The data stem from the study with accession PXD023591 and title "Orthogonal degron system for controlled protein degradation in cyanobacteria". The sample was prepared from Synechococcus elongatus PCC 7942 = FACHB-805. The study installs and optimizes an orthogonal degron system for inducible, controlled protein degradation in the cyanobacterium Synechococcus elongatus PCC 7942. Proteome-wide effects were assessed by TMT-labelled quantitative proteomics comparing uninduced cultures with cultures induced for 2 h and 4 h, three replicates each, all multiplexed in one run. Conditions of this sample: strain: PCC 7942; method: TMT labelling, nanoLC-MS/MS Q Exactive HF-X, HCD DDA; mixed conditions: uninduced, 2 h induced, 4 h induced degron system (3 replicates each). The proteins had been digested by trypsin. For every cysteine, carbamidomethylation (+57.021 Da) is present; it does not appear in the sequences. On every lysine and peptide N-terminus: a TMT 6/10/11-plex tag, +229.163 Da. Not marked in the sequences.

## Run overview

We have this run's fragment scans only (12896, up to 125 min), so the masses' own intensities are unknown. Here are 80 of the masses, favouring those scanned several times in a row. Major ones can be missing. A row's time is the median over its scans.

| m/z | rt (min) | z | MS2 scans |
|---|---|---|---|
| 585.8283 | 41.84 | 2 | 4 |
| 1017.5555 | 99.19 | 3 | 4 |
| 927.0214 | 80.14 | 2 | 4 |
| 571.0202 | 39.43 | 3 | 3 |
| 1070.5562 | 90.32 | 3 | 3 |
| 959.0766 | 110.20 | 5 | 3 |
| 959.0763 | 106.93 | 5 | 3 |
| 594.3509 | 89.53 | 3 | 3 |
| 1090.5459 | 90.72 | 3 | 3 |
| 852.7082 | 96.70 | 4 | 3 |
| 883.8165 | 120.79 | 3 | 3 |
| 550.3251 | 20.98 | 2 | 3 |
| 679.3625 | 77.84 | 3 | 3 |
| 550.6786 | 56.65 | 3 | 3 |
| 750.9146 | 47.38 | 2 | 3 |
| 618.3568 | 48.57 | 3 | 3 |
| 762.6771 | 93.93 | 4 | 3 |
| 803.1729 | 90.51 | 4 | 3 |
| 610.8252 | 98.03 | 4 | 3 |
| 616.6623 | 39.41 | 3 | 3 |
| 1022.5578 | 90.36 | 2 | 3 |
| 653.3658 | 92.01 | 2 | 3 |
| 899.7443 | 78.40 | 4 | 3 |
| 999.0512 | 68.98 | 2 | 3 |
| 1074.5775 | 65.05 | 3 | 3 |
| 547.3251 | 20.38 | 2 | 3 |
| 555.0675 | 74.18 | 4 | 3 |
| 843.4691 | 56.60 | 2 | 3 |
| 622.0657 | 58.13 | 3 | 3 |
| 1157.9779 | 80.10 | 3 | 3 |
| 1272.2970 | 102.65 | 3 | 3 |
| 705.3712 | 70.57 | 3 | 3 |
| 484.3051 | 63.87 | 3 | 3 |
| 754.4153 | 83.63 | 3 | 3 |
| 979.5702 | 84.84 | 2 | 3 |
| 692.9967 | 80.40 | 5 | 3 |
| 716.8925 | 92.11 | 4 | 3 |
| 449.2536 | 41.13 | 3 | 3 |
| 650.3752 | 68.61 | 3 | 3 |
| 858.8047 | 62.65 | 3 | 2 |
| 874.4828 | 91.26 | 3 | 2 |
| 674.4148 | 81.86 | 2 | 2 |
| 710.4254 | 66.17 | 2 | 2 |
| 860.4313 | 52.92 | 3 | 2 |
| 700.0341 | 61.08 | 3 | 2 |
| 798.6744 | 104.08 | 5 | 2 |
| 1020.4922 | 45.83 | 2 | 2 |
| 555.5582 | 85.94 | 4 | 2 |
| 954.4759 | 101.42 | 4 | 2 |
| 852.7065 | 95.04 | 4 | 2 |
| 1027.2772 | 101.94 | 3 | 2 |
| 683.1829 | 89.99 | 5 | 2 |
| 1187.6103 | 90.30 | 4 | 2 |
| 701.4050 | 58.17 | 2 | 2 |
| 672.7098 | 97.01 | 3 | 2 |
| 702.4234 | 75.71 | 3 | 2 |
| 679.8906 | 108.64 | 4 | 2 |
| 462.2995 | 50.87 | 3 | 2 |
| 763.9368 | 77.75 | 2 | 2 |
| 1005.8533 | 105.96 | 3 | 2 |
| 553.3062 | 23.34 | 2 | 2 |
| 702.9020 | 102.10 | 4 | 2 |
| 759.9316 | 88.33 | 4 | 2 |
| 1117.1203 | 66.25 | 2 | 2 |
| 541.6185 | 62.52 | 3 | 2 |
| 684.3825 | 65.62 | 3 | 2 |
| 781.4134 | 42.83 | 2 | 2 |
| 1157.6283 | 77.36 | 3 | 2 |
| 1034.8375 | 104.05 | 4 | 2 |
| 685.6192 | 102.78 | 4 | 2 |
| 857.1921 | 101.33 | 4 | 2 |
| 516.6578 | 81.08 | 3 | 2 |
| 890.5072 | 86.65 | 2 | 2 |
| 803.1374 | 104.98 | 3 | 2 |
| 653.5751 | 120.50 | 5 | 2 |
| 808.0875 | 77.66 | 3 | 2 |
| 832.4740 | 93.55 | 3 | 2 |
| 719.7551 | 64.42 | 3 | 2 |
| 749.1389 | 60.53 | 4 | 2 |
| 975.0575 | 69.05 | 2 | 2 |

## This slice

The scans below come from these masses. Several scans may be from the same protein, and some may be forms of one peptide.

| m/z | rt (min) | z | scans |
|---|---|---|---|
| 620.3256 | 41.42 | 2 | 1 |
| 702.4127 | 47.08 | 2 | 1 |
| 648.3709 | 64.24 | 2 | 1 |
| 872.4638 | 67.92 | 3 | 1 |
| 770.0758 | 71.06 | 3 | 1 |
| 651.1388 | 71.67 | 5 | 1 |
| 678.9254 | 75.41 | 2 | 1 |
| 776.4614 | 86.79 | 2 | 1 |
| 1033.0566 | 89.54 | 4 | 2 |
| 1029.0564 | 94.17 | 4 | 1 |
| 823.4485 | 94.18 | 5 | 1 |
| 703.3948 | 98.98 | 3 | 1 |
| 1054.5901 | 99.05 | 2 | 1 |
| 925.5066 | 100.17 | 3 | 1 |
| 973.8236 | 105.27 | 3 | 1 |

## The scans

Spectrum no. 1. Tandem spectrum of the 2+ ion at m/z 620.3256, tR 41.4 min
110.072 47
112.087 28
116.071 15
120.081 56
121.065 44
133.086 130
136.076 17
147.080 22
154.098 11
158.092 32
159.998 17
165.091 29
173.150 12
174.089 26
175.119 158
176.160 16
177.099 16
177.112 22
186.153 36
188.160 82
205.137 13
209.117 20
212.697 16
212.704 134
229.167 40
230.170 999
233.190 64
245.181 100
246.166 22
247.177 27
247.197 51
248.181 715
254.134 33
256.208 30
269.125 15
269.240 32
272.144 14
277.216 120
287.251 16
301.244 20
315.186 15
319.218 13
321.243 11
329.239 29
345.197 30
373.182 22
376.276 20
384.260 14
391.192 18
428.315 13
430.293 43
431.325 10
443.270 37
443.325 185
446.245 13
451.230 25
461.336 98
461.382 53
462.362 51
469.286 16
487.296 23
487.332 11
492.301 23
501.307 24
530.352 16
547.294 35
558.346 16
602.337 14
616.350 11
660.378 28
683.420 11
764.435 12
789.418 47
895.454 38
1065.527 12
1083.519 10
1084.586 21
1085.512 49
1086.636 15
Explained peaks:
- 230.170: intact tag
- 175.119: y1
- 120.081: imm(F)
- 789.418: b5
- 895.454: y7
- 547.294: b3
- 158.092: y1-NH3
- 345.197: b1
- 112.087: imm(R-NH3)
- 660.378: b4
- 451.230: y3
- 446.245: b2
- 1065.527: b7
What it could be: {"DTTLEFER": "fairly high, 90%"}
Protein: Long-chain acyl-[acyl-carrier-protein] reductase (Synpcc7942_1594, Q54765)

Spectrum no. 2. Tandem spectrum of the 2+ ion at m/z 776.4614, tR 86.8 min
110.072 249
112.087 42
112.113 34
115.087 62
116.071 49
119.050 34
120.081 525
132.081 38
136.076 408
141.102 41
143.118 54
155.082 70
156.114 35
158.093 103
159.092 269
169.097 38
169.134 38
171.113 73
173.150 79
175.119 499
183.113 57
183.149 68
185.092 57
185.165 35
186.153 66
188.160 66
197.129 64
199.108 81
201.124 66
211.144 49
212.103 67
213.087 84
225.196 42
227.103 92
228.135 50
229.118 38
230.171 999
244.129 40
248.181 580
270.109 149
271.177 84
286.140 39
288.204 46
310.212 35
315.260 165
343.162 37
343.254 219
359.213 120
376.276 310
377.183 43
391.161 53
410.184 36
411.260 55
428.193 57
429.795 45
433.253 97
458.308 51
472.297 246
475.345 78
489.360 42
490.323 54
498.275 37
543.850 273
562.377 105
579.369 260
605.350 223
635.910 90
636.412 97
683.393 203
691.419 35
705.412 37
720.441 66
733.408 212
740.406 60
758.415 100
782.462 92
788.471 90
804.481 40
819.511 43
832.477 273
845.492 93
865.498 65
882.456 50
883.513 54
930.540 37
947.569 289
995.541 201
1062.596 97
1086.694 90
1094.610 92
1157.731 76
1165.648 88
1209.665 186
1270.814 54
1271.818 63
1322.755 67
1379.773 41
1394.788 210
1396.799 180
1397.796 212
Explained peaks:
- 230.171: intact tag
- 120.081: imm(F)
- 175.119: y1
- 136.076: imm(Y)
- 947.569: y8
- 832.477: b5
- 605.350: b3
- 343.254: b1
- 733.408: b4
- 995.541: b6
- 1209.665: y10
- 315.260: a1
- 158.093: y1-NH3
- 1062.596: y9
- 1094.610: b7
- 1165.648: b8
- 271.177: y2-NH3
- 720.441: y6
- 490.323: b2
- 391.161: int(FDQ)
- 458.308: y4
- 288.204: y2
- 819.511: y7
- 112.087: imm(R-NH3)
- 804.481: a5
- 343.162: int(DQV)
- 705.412: a4
- 930.540: y8-NH3
What it could be: {"LFDQVYVAVLR": "high, 99%"}
Protein: Phosphopantetheine adenylyltransferase (coaD, Q55235)

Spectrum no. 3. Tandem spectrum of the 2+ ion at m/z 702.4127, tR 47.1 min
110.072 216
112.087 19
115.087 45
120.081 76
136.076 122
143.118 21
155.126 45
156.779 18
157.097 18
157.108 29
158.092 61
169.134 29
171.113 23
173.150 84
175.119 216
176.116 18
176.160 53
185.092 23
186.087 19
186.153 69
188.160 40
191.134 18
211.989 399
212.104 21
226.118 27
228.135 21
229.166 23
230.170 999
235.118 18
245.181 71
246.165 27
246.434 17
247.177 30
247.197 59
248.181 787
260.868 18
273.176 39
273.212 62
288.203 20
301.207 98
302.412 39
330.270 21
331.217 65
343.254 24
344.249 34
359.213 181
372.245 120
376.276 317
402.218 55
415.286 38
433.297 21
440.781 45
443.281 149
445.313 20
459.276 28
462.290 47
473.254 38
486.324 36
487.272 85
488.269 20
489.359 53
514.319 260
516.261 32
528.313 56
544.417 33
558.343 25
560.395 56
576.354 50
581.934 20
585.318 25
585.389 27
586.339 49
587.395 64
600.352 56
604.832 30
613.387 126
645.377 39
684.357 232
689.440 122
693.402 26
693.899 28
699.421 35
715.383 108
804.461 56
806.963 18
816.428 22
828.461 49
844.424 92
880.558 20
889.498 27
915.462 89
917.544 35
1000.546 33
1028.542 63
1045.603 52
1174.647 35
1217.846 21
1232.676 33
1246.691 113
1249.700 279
Explained peaks:
- 230.170: intact tag
- 376.276: y1
- 359.213: b1
- 689.440: y4
- 715.383: b4
- 844.424: b5
- 915.462: b6
- 487.272: b2
- 331.217: a1
- 1028.542: b7
- 560.395: y3
- 804.461: y5
- 600.352: b3
- 489.359: y2
- 1045.603: y7
- 917.544: y6
- 1000.546: a7
- 459.276: y6++
- 693.899: parent-NH3++
- 693.402: parent-H2O++
- 816.428: a5
What it could be: {"EQLDEALK": "high, 99%"}
Protein: Uncharacterized protein (Synpcc7942_1281, Q31NQ8)

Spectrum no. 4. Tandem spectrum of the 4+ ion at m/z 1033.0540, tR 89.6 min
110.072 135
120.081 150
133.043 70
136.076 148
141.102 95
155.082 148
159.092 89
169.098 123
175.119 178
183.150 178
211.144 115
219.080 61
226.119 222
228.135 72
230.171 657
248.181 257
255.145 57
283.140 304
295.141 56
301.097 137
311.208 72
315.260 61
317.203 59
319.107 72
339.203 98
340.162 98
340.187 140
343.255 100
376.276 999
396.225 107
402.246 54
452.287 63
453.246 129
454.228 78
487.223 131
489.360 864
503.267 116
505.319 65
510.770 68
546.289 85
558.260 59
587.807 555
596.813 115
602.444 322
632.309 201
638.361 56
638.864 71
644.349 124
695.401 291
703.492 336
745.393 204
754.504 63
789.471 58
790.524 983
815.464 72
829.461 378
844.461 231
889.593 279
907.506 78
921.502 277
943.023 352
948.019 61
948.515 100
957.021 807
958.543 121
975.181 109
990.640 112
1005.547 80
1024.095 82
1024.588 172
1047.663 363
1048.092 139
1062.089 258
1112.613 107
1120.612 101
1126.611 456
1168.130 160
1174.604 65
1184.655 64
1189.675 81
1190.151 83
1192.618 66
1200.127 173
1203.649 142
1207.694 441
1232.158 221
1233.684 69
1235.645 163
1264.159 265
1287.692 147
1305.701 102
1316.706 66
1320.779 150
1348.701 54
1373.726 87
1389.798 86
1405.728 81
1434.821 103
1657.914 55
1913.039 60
Explained peaks:
- 376.276: y1
- 790.524: y5
- 489.360: y2
- 957.021: b16++
- 230.171: intact tag
- 1126.611: b19++
- 1207.694: y9
- 829.461: b13++
- 1047.663: y8
- 703.492: y4
- 602.444: y3
- 283.140: int(PAN)
- 695.401: b10++
- 889.593: y6
- 921.502: b15++
- 1264.159: b22++
- 1062.089: b18++
- 844.461: b6
- 226.119: int(AGP)
- 745.393: b5
- 632.309: b4
- 183.150: int(PI-CO)
- 1200.127: b20++
- 1235.645: b21++
- 1320.779: y10
- 136.076: imm(Y)
- 155.082: int(PG)
- 340.187: int(PIE)
- 301.097: int(CGT-H2O)
- 487.223: int(PIEM(+15.99))
- 169.098: int(AP)
- 503.267: b3
- 211.144: int(PI)
- 990.640: y7
- 396.225: int(PANL)
- 1434.821: y11
- 1120.612: b8
- 948.515: b16-NH3++
- 340.162: int(GPAN)
- 141.102: int(AP-CO)
- 1389.798: b10
- 1189.675: y9-H2O
- 1005.547: b17++
- 319.107: int(CGT)
- 228.135: int(NL)
- 133.043: imm(C(cam))
- 1233.684: b9
- 219.080: int(M(+15.99)A)
- 948.019: b16-H2O++
- 1913.039: b16
- 317.203: b1
- 558.260: int(PIEM(+15.99)A)
- 1657.914: b13
What it could be: {"SGEEIVLYLRPGNPSAPIEM(+15.99)AGPANLCGTVSTLLK": "high, 99%"}
Protein: Uncharacterized protein (Synpcc7942_1281, Q31NQ8)

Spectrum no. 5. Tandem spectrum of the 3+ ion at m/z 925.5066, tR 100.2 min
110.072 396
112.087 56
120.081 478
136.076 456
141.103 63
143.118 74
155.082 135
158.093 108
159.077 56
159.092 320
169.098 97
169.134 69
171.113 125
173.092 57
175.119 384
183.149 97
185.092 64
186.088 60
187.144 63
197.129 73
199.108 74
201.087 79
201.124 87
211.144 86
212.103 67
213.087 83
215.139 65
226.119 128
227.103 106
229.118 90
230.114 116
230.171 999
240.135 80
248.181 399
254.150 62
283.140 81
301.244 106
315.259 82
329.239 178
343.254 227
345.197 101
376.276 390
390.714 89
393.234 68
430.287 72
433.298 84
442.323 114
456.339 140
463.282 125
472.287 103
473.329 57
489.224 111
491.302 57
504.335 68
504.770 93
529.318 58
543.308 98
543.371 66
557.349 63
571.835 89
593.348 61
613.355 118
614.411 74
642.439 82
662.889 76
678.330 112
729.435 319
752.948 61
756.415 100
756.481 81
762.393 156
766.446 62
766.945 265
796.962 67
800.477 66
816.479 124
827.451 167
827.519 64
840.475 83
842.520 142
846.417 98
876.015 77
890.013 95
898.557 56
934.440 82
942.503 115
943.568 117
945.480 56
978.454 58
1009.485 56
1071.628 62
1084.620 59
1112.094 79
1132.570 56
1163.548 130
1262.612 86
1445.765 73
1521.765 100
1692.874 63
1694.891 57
Explained peaks:
- 230.171: intact tag
- 175.119: y1
- 729.435: b5
- 762.393: y7
- 842.520: b6
- 1163.548: y12
- 943.568: b7
- 158.093: y1-NH3
- 1262.612: y13
- 934.440: y9
- 614.411: b4
- 1071.628: b8
- 473.329: a3
- 112.087: imm(R-NH3)
What it could be: {"TLGIDITQATVAVVGATGDIGSAVCR": "fairly high, 90%"}
Protein: Long-chain acyl-[acyl-carrier-protein] reductase (Synpcc7942_1594, Q54765)

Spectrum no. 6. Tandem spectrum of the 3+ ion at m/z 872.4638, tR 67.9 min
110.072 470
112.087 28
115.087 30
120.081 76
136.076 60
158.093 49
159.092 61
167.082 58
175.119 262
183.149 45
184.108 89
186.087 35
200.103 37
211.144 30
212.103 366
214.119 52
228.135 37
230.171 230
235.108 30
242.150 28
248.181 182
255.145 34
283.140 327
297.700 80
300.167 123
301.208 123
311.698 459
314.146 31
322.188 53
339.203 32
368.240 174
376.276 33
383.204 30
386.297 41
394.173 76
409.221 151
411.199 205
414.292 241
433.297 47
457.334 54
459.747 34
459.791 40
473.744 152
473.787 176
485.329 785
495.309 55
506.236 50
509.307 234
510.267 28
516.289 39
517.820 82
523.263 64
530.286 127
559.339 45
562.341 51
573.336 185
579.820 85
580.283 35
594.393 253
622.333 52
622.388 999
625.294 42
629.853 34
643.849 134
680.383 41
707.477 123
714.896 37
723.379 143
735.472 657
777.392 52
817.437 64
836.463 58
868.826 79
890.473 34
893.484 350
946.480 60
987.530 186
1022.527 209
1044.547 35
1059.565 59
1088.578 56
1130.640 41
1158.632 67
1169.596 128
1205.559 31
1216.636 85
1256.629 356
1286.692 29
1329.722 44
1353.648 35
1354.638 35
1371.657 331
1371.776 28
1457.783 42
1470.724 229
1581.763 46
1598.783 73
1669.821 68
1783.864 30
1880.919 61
Explained peaks:
- 622.388: b4
- 485.329: b3
- 735.472: b5
- 110.072: imm(H)
- 311.698: b4++
- 212.103: int(PN)
- 1256.629: y11
- 893.484: y8
- 1371.657: y12
- 283.140: int(PNA)
- 175.119: y1
- 594.393: a4
- 414.292: b2
- 509.307: b8++
- 230.171: intact tag
- 1470.724: y13
- 1022.527: y9
- 411.199: int(PNAQ)
- 573.336: b9++
- 473.787: b7++
- 368.240: b5++
- 409.221: y3
- 723.379: y6
- 1169.596: y10
- 707.477: a5
- 301.208: b1
- 184.108: int(PN-CO)
- 120.081: imm(F)
- 1598.783: y14
- 1669.821: y15
- 523.263: y4
- 1880.919: y17
- 136.076: imm(Y)
- 836.463: y7
- 457.334: a3
- 322.188: int(IAH)
- 622.333: y5
- 214.119: int(VN)
- 506.236: y4-NH3
- 158.093: y1-NH3
- 1581.763: y14-NH3
- 183.149: int(LP-CO)
- 625.294: int(PNAQVD)
- 386.297: a2
- 680.383: b11++
- 200.103: int(AQ)
- 714.896: b12-H2O++
- 228.135: int(QV)
- 1354.638: y12-NH3
- 186.087: int(NA)
- 1353.648: y12-H2O
- 890.473: b15++
- 314.146: int(NAQ)
- 211.144: int(LP)
- 235.108: int(SF)
- 1783.864: y16
- 510.267: int(PNAQV)
- 112.087: imm(R-NH3)
What it could be: {"AIAHLPNAQVDSFEGLTVNYAR": "high, 99%"}
Protein: Phosphopantetheine adenylyltransferase (coaD, Q55235)

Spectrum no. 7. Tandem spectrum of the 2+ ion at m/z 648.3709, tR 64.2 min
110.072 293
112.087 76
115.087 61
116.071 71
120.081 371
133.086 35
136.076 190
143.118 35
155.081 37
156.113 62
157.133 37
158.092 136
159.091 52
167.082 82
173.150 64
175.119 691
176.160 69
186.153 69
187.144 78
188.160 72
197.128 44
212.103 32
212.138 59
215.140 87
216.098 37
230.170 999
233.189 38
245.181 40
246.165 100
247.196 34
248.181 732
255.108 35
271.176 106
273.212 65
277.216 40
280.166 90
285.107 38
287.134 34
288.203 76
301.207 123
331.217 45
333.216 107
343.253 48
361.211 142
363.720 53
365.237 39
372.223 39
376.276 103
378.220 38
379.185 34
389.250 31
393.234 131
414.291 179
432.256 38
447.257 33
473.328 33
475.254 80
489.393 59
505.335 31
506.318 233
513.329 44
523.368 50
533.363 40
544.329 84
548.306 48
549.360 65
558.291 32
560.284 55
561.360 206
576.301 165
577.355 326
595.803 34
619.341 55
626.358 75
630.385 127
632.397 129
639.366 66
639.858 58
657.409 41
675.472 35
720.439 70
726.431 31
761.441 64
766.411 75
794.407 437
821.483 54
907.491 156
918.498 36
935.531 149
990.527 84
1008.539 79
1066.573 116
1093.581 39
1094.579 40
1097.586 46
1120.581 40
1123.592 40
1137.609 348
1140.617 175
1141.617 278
Explained peaks:
- 230.170: intact tag
- 175.119: y1
- 794.407: b5
- 120.081: imm(F)
- 576.301: b3
- 907.491: b6
- 935.531: y8
- 361.211: b1
- 158.092: y1-NH3
- 333.216: a1
- 271.176: y2-NH3
- 990.527: b7-H2O
- 475.254: b2
- 1008.539: b7
- 288.203: y2
- 112.087: imm(R-NH3)
- 766.411: a5
- 720.439: y6
- 639.366: parent-H2O++
- 639.858: parent-NH3++
- 821.483: y7
- 548.306: a3
- 372.223: y3-NH3
- 918.498: y8-NH3
- 287.134: int(NTA)
- 447.257: a2
- 558.291: b3-H2O
- 389.250: y3
What it could be: {"MNTAFLTLR": "high, 99%"}
Protein: Uncharacterized protein (Synpcc7942_1281, Q31NQ8)

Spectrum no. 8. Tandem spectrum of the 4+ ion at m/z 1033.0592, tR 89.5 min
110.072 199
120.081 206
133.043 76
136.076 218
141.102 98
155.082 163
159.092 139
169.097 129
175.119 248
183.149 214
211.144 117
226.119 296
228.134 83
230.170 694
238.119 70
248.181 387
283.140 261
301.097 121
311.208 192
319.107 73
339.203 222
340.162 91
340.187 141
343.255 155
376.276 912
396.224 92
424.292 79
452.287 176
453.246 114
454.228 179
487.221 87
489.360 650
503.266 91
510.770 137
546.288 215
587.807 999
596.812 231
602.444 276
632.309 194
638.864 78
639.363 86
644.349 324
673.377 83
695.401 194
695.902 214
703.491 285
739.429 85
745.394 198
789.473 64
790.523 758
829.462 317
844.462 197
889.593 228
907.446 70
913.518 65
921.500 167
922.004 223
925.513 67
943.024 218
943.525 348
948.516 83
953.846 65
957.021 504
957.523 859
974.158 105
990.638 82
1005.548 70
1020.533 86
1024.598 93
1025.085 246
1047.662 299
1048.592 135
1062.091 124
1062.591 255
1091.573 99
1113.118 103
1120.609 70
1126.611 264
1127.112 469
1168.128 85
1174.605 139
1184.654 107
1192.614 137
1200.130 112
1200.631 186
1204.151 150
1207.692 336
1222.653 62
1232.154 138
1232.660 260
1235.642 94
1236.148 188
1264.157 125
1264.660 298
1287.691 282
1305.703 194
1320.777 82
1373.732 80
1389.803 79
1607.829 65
Same precursor as scan 4 and at about the same time. Recurring here: that scan's y3, y4, y5, y6, y7, y8, y9 and y10.
Explained peaks:
- 376.276: y1
- 957.523: b16++ 13C
- 790.523: y5
- 230.170: intact tag
- 489.360: y2
- 957.021: b16++
- 1127.112: b19++ 13C
- 1207.692: y9
- 829.462: b13++
- 1047.662: y8
- 1264.660: b22++ 13C
- 226.119: int(AGP)
- 703.491: y4
- 602.444: y3
- 1126.611: b19++
- 283.140: int(PAN)
- 1062.591: b18++ 13C
- 889.593: y6
- 922.004: b15++ 13C
- 136.076: imm(Y)
- 695.902: b10++ 13C
- 745.394: b5
- 844.462: b6
- 695.401: b10++
- 632.309: b4
- 1236.148: b21++ 13C
- 1200.631: b20++ 13C
- 921.500: b15++
- 340.187: int(PIE)
- 1264.157: b22++
- 1062.091: b18++
- 301.097: int(CGT-H2O)
- 1200.130: b20++
- 1235.642: b21++
- 396.224: int(PANL)
- 503.266: b3
- 340.162: int(GPAN)
- 487.221: int(PIEM(+15.99))
- 948.516: b16-NH3++
- 1320.777: y10
- 990.638: y7
- 1389.803: b10
- 133.043: imm(C(cam))
- 319.107: int(CGT)
- 1005.548: b17++
- 1120.609: b8
What it could be: {"SGEEIVLYLRPGNPSAPIEM(+15.99)AGPANLCGTVSTLLK": "high, 99%"}
Protein: Uncharacterized protein (Synpcc7942_1281, Q31NQ8)

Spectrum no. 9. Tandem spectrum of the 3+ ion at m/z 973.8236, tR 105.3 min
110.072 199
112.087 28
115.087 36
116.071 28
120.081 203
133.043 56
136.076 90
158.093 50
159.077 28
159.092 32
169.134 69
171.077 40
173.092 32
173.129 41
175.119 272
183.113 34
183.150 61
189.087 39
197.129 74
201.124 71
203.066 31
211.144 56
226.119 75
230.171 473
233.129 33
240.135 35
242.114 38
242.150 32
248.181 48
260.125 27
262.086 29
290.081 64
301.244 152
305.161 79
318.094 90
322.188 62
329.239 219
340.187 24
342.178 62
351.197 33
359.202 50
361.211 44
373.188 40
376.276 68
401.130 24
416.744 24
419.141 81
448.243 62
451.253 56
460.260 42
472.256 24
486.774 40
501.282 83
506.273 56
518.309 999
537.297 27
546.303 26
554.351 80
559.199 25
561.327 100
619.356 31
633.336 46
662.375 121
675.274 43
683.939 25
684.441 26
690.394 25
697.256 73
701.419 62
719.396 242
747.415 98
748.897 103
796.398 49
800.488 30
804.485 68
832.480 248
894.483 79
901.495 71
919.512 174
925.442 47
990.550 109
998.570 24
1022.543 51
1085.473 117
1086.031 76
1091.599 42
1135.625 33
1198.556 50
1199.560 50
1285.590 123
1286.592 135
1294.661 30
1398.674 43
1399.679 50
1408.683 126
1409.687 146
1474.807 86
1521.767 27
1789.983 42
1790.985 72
Explained peaks:
- 518.309: y4
- 230.171: intact tag
- 175.119: y1
- 832.480: b6
- 719.396: b5
- 120.081: imm(F)
- 919.512: b7
- 1409.687: b12 13C
- 1286.592: y10 13C
- 1408.683: b12
- 1285.590: y10
- 662.375: b4
- 1085.473: y8
- 990.550: b8
- 561.327: b3
- 318.094: int(SDD)
- 136.076: imm(Y)
- 501.282: y4-NH3
- 419.141: int(TSDD)
- 305.161: y2-NH3
- 197.129: int(PV)
- 201.124: int(SL)
- 901.495: b7-H2O
- 169.134: int(PV-CO)
- 804.485: a6
- 290.081: int(CE)
- 322.188: y2
- 448.243: b2
- 133.043: imm(C(cam))
- 158.093: y1-NH3
- 1199.560: y9 13C
- 1399.679: y11 13C
- 1198.556: y9
- 796.398: y6
- 925.442: y7
- 633.336: y5
- 361.211: b1
- 1398.674: y11
- 1091.599: b9
- 173.129: int(SL-CO)
- 171.077: int(TS-H2O)
- 189.087: int(TS)
- 242.114: int(SAT-H2O)
- 183.113: int(SL-H2O)
- 173.092: int(AT)
- 203.066: int(SD)
- 262.086: int(CE-CO)
- 159.077: int(TG)
- 112.087: imm(R-NH3)
- 1521.767: b13
- 260.125: int(SAT)
What it could be: {"MSLTGLSATSDDLLSLCEYDPVFR": "fairly high, 90%"}
Protein: Uncharacterized protein (Synpcc7942_1281, Q31NQ8)

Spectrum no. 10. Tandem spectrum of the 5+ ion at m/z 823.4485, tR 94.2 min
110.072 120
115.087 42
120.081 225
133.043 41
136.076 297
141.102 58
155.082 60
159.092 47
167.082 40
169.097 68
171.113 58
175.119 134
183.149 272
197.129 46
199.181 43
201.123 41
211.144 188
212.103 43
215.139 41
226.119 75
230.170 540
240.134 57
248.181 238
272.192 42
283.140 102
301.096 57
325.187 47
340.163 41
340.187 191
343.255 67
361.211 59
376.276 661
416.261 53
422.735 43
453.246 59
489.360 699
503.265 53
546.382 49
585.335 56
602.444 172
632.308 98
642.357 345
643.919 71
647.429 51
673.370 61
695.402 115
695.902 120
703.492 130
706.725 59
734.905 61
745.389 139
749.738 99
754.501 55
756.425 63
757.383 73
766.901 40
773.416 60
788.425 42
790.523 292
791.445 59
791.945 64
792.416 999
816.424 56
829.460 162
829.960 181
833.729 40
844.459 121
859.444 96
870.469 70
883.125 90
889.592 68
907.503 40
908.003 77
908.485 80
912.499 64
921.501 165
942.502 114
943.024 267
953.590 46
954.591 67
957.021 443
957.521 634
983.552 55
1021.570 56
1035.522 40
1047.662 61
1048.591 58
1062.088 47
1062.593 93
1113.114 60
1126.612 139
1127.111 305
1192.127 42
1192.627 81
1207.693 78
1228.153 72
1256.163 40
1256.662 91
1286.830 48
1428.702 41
Relative to scan 4, the neutral mass is about 15.98 Da lighter. Recurring here: that scan's y1, y2, y3, y4, y5, y6, y8 and y9. Shifted by that mass, divided by the ion's charge: scan 4's b20++ to 1192.127, b22++ to 1256.163.
Explained peaks:
- 489.360: y2
- 376.276: y1
- 957.521: b16++ 13C
- 230.170: intact tag
- 957.021: b16++
- 1127.111: b19++ 13C
- 136.076: imm(Y)
- 790.523: y5
- 340.187: int(PIE)
- 829.960: b13++ 13C
- 602.444: y3
- 921.501: b15++
- 829.460: b13++
- 745.389: b5
- 1126.612: b19++
- 703.492: y4
- 844.459: b6
- 695.902: b10++ 13C
- 695.402: b10++
- 283.140: int(PAN)
- 632.308: b4
- 1062.593: b18++ 13C
- 1256.662: b22++ 13C
- 1192.627: b20++ 13C
- 1207.693: y9
- 226.119: int(AGP)
- 889.592: y6
- 912.499: b15-H2O++
- 1047.662: y8
- 503.265: b3
- 1062.088: b18++
- 1192.127: b20++
- 133.043: imm(C(cam))
- 340.163: int(GPAN)
- 1256.163: b22++
What it could be: {"SGEEIVLYLRPGNPSAPIEMAGPANLCGTVSTLLK": "high, 99%"}
Protein: Uncharacterized protein (Synpcc7942_1281, Q31NQ8)

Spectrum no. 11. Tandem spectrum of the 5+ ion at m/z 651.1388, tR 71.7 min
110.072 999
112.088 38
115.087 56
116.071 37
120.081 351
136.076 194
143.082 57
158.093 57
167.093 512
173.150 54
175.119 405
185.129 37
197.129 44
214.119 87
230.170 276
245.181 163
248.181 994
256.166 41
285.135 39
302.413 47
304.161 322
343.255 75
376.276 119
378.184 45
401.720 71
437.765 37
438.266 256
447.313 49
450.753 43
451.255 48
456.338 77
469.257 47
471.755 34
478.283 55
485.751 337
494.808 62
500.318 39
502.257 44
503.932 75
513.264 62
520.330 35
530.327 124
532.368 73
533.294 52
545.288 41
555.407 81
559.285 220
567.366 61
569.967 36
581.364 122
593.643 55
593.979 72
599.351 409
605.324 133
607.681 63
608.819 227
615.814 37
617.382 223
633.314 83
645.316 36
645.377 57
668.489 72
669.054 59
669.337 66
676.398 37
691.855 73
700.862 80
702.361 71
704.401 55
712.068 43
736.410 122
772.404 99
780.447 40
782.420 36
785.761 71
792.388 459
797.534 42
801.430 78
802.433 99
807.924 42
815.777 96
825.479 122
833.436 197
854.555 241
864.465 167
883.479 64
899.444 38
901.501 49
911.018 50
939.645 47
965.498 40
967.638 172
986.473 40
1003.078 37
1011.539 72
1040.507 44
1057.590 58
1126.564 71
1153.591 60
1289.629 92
Explained peaks:
- 110.072: imm(H)
- 599.351: y5
- 175.119: y1
- 120.081: imm(F)
- 485.751: b7++
- 304.161: y2
- 230.170: intact tag
- 608.819: b9++
- 559.285: b8++
- 833.436: b6
- 136.076: imm(Y)
- 605.324: b4
- 736.410: y6
- 1289.629: y10
- 214.119: int(AAA)
- 700.862: b11++
- 691.855: b11-H2O++
- 1011.539: y8
- 593.979: b15+++ 13C
- 1126.564: y9
- 883.479: y7
- 513.264: b12+++
- 158.093: y1-NH3
- 593.643: b15+++
- 256.166: int(AAL)
- 112.088: imm(R-NH3)
- 645.316: y10++
- 569.967: b14+++
What it could be: {"FGGNVEHFVPSHVAAALYDQFHPVVER": "high, 99%"}
Protein: Phosphopantetheine adenylyltransferase (coaD, Q55235)
Looks chimeric with: DSGVNVVVGLYPGSK, charge 3, m/z 650.38; its peaks: y1 376.276, y3 520.330, y4 617.382, b5 702.361, y5 780.447, b6 801.430

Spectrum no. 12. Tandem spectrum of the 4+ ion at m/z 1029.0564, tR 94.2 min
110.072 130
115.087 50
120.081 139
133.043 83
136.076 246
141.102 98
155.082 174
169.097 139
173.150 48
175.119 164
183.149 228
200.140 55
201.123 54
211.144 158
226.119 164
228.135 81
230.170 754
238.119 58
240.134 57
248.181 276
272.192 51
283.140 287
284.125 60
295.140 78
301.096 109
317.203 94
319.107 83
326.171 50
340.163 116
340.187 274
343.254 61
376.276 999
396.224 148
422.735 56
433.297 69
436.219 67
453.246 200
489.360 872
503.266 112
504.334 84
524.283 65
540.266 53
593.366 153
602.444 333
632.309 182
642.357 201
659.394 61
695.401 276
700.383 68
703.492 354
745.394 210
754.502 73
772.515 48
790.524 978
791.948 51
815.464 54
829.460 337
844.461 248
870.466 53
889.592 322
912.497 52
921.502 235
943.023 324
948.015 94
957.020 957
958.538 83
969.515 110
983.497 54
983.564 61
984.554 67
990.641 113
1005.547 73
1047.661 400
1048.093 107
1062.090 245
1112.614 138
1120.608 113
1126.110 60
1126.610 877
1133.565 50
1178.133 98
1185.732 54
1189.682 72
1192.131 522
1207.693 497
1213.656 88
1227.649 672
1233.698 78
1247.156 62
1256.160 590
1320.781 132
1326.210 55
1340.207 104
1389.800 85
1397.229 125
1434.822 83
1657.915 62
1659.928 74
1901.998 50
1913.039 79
Same neutral mass as scan 10, at another charge and at about the same time. Shared peaks include scan 10's y1, y2, y3, y4, y5, y6, y8 and y9.
Explained peaks:
- 376.276: y1
- 790.524: y5
- 957.020: b16++
- 1126.610: b19++
- 489.360: y2
- 230.170: intact tag
- 1227.649: b21++
- 1256.160: b22++
- 1192.131: b20++
- 1207.693: y9
- 1047.661: y8
- 703.492: y4
- 829.460: b13++
- 602.444: y3
- 889.592: y6
- 283.140: int(PAN)
- 695.401: b10++
- 340.187: int(PIE)
- 844.461: b6
- 136.076: imm(Y)
- 1062.090: b18++
- 921.502: b15++
- 183.149: int(PI-CO)
- 745.394: b5
- 632.309: b4
- 155.082: int(PG)
- 226.119: int(AGP)
- 211.144: int(PI)
- 396.224: int(PANL)
- 169.097: int(AP)
- 1320.781: y10
- 1397.229: b25++
- 340.163: int(GPAN)
- 990.641: y7
- 1120.608: b8
- 503.266: b3
- 301.096: int(CGT-H2O)
- 1340.207: b24++
- 141.102: int(AP-CO)
- 948.015: b16-H2O++
- 317.203: b1
- 1389.800: b10
- 319.107: int(CGT)
- 133.043: imm(C(cam))
- 1434.822: y11
- 228.135: int(NL)
- 1913.039: b16
- 1233.698: b9
- 1659.928: y14
- 1005.547: b17++
- 1189.682: y9-H2O
- 1657.915: b13
- 1247.156: b22-H2O++
- 200.140: int(NL-CO)
- 201.123: int(TV)
- 912.497: b15-H2O++
- 772.515: y5-H2O
What it could be: {"SGEEIVLYLRPGNPSAPIEMAGPANLCGTVSTLLK": "high, 99%"}
Protein: Uncharacterized protein (Synpcc7942_1281, Q31NQ8)

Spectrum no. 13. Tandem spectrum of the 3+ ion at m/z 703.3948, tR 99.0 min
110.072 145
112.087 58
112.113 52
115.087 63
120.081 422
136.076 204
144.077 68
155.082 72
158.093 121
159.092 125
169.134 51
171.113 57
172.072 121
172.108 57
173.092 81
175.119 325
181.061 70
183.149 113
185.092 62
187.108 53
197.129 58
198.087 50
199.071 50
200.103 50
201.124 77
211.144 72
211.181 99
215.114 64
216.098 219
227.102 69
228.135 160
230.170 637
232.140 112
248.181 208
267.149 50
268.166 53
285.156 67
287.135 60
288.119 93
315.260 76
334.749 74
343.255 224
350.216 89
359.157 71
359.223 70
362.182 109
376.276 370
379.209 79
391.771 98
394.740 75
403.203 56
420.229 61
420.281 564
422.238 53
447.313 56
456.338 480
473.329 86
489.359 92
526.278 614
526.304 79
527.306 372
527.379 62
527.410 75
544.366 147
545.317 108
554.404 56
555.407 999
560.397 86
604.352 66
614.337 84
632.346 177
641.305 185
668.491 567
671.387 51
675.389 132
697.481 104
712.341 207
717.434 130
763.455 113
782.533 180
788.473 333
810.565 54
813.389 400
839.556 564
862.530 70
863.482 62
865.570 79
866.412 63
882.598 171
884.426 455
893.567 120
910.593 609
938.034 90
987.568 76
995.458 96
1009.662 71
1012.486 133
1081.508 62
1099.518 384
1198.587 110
Explained peaks:
- 555.407: b3
- 230.170: intact tag
- 526.278: y4
- 910.593: b7
- 668.491: b4
- 839.556: b6
- 456.338: b2
- 884.426: y8
- 120.081: imm(F)
- 813.389: y7
- 1099.518: y10
- 175.119: y1
- 343.255: b1
- 216.098: int(SQ)
- 712.341: y6
- 641.305: y5
- 782.533: b5
- 882.598: a7
- 228.135: int(LN)
- 1012.486: y9
- 172.072: int(NG)
- 158.093: y1-NH3
- 893.567: b7-NH3
- 232.140: y2
- 1198.587: y11
- 362.182: y3-NH3
- 995.458: y9-NH3
- 288.119: int(TAD)
- 173.092: int(AT)
- 379.209: y3
- 315.260: a1
- 527.410: a3
- 155.082: int(AT-H2O)
- 359.157: int(ATAD)
- 1009.662: b8
- 144.077: int(NG-CO)
- 285.156: int(LNG)
- 215.114: y2-NH3
- 866.412: y8-H2O
- 1081.508: y10-H2O
- 287.135: int(SQA)
- 112.087: imm(R-NH3)
- 172.108: int(QA-CO)
- 171.113: int(AV)
- 187.108: int(VS)
- 200.103: int(QA)
- 198.087: int(SQ-H2O)
What it could be: {"LLVLNGAVSQATADFFGR": "high, 99%"}
Protein: Uncharacterized protein (Synpcc7942_1281, Q31NQ8)

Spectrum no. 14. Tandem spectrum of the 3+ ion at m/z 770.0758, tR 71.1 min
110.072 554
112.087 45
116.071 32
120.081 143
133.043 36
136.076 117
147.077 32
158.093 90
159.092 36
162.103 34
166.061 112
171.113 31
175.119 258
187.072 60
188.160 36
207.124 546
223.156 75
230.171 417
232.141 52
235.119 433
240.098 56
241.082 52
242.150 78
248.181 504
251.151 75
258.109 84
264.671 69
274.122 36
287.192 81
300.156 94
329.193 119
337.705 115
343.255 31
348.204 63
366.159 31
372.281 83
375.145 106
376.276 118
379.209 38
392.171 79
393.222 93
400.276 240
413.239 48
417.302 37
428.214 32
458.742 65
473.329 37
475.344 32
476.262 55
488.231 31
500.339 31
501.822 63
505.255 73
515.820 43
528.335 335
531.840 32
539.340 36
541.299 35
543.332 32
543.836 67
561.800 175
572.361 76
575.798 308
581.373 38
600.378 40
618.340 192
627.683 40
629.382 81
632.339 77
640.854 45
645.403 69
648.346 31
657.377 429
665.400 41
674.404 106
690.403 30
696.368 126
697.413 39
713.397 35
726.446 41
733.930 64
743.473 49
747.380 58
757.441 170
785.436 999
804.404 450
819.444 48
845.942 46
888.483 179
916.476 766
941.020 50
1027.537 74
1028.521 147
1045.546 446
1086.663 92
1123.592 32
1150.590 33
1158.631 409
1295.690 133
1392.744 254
Explained peaks:
- 785.436: b5
- 916.476: b6
- 110.072: imm(H)
- 207.124: int(PH-CO)
- 804.404: y7
- 1045.546: y9
- 235.119: int(PH)
- 657.377: b4
- 230.171: intact tag
- 1158.631: y10
- 528.335: b3
- 575.798: b8++
- 175.119: y1
- 1392.744: y12
- 400.276: b2
- 618.340: y5
- 888.483: a6
- 757.441: a5
- 1028.521: y9-NH3
- 1295.690: y11
- 696.368: b10++
- 375.145: y3-NH3
- 300.156: int(IGE)
- 158.093: y1-NH3
- 258.109: int(QE)
- 372.281: a2
- 629.382: a4
- 287.192: b1
- 392.171: y3
- 242.150: int(IQ)
- 632.339: b9++
- 251.151: int(HL)
- 223.156: int(HL-CO)
- 1027.537: y9-H2O
- 505.255: y4
- 348.204: int(PHL)
- 187.072: int(GE)
- 747.380: y6
- 240.098: int(QE-H2O)
- 476.262: int(PHLQ)
- 232.141: y2
- 413.239: int(IGEI)
- 845.942: b13++
- 112.087: imm(R-NH3)
- 379.209: int(HLQ)
- 274.122: int(LC)
- 133.043: imm(C(cam))
- 1150.590: b8
- 428.214: int(QIGE)
- 500.339: a3
- 488.231: y4-NH3
- 648.346: y11++
- 171.113: int(IG)
- 366.159: int(MPH)
What it could be: {"GIQEQMPHLQIGEILCGR": "high, 99%"}
Protein: Uncharacterized protein (Synpcc7942_1281, Q31NQ8)

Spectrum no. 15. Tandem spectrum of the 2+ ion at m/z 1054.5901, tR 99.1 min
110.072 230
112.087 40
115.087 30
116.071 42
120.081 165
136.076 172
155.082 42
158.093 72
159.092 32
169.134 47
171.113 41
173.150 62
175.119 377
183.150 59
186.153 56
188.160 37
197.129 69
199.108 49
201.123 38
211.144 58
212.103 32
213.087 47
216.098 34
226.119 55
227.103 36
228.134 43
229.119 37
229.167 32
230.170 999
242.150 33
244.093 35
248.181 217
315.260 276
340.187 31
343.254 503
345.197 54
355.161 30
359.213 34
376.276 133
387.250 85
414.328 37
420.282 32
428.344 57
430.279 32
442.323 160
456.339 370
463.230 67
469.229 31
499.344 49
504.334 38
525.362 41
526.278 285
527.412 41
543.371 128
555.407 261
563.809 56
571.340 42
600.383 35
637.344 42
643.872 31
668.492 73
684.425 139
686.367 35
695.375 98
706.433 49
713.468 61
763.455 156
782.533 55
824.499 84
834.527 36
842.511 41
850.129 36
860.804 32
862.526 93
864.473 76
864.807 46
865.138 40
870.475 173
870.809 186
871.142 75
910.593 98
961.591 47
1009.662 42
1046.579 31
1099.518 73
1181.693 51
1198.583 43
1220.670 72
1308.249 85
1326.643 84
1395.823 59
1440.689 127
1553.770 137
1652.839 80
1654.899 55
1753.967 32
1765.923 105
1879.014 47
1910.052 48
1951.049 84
The same neutral mass as scan 13, at another charge and at about the same time. Shared peaks include that scan's b4, b5, b7, b8, y1, y4, y10 and y11.
Explained peaks:
- 230.170: intact tag
- 343.254: b1
- 175.119: y1
- 456.339: b2
- 526.278: y4
- 315.260: a1
- 555.407: b3
- 120.081: imm(F)
- 1553.770: y15
- 1440.689: y14
- 1765.923: y17
- 910.593: b7
- 1326.643: y13
- 1652.839: y16
- 668.492: b4
- 1099.518: y10
- 158.093: y1-NH3
- 428.344: a2
- 782.533: b5
- 1198.583: y11
- 228.134: int(GAV)
- 1009.662: b8
- 527.412: a3
- 112.087: imm(R-NH3)
What it could be: {"LLVLNGAVSQATADFFGR": "high, 99%"}
Protein: Uncharacterized protein (Synpcc7942_1281, Q31NQ8)

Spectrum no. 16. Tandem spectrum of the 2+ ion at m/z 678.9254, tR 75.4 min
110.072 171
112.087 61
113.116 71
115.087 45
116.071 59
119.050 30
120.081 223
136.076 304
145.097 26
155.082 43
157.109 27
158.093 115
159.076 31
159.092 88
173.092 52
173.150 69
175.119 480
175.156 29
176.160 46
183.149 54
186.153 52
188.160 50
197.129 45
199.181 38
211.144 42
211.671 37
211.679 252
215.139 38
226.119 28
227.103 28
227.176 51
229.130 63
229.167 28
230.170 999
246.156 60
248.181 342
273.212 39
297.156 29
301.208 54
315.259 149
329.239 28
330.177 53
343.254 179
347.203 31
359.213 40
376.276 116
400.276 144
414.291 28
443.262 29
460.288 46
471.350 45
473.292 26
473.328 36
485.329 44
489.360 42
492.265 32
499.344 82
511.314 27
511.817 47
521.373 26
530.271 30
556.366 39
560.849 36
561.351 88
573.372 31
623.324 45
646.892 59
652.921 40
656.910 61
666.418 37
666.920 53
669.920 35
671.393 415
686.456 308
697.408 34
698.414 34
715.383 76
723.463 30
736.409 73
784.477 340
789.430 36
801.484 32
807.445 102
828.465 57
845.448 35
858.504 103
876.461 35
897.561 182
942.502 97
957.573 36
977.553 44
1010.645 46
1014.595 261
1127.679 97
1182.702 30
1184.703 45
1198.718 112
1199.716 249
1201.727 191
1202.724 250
Explained peaks:
- 230.170: intact tag
- 175.119: y1
- 671.393: b5
- 784.477: b6
- 686.456: y6
- 1014.595: y10
- 897.561: b7
- 343.254: b1
- 315.259: a1
- 400.276: b2
- 158.093: y1-NH3
- 858.504: y8
- 499.344: b3
- 229.130: y2-NH3
- 112.087: imm(R-NH3)
- 246.156: y2
- 330.177: y3-NH3
- 460.288: y4
- 1010.645: b8
- 471.350: a3
- 556.366: b4
- 957.573: y9
- 669.920: parent-H2O++
- 801.484: y7
- 347.203: y3
- 573.372: y5
- 443.262: y4-NH3
- 157.109: y1-H2O
What it could be: {"LGVGDLILTAR": "high, 99%"}
Protein: Long-chain acyl-[acyl-carrier-protein] reductase (Synpcc7942_1594, Q54765)

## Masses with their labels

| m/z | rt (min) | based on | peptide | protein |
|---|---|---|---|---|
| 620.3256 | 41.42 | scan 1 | DTTLEFER | Synpcc7942_1594 |
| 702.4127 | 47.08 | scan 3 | EQLDEALK | Uncharacterized protein (Q31NQ8) |
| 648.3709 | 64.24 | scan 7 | MNTAFLTLR | Uncharacterized protein (Q31NQ8) |
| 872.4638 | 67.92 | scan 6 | AIAHLPNAQVDSFEGLTVNYAR | coaD |
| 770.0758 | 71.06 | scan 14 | GIQEQMPHLQIGEILCGR | Uncharacterized protein (Q31NQ8) |
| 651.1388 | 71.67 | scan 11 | FGGNVEHFVPSHVAAALYDQFHPVVER | coaD |
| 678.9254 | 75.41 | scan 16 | LGVGDLILTAR | Synpcc7942_1594 |
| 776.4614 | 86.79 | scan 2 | LFDQVYVAVLR | coaD |
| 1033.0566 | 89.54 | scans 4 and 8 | SGEEIVLYLRPGNPSAPIEM(+15.99)AGPANLCGTVSTLLK | Uncharacterized protein (Q31NQ8) |
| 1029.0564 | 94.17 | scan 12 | SGEEIVLYLRPGNPSAPIEMAGPANLCGTVSTLLK | Uncharacterized protein (Q31NQ8) |
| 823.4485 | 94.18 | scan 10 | SGEEIVLYLRPGNPSAPIEMAGPANLCGTVSTLLK | Uncharacterized protein (Q31NQ8) |
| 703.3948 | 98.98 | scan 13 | LLVLNGAVSQATADFFGR | Uncharacterized protein (Q31NQ8) |
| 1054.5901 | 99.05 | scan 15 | LLVLNGAVSQATADFFGR | Uncharacterized protein (Q31NQ8) |
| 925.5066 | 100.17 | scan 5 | TLGIDITQATVAVVGATGDIGSAVCR | Synpcc7942_1594 |
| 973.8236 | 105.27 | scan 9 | MSLTGLSATSDDLLSLCEYDPVFR | Uncharacterized protein (Q31NQ8) |

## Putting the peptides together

- Scans 1, 5 and 16: 3 peptides of Long-chain acyl-[acyl-carrier-protein] reductase (Synpcc7942_1594, Q54765). These scans cover residues 119-126, 148-173 and 179-189 of its 341 residues.
- Scans 2, 6 and 11: 3 peptides of Phosphopantetheine adenylyltransferase (coaD, Q55235). These scans cover residues 26-36, 56-77 and 136-162 of its 166 residues.
- Scans 3, 4, 7, 8, 9, 10, 12, 13, 14 and 15: 6 peptides of Uncharacterized protein (Synpcc7942_1281, Q31NQ8). These scans cover residues 9-67, 120-145, 163-171 and 204-221 of its 230 residues.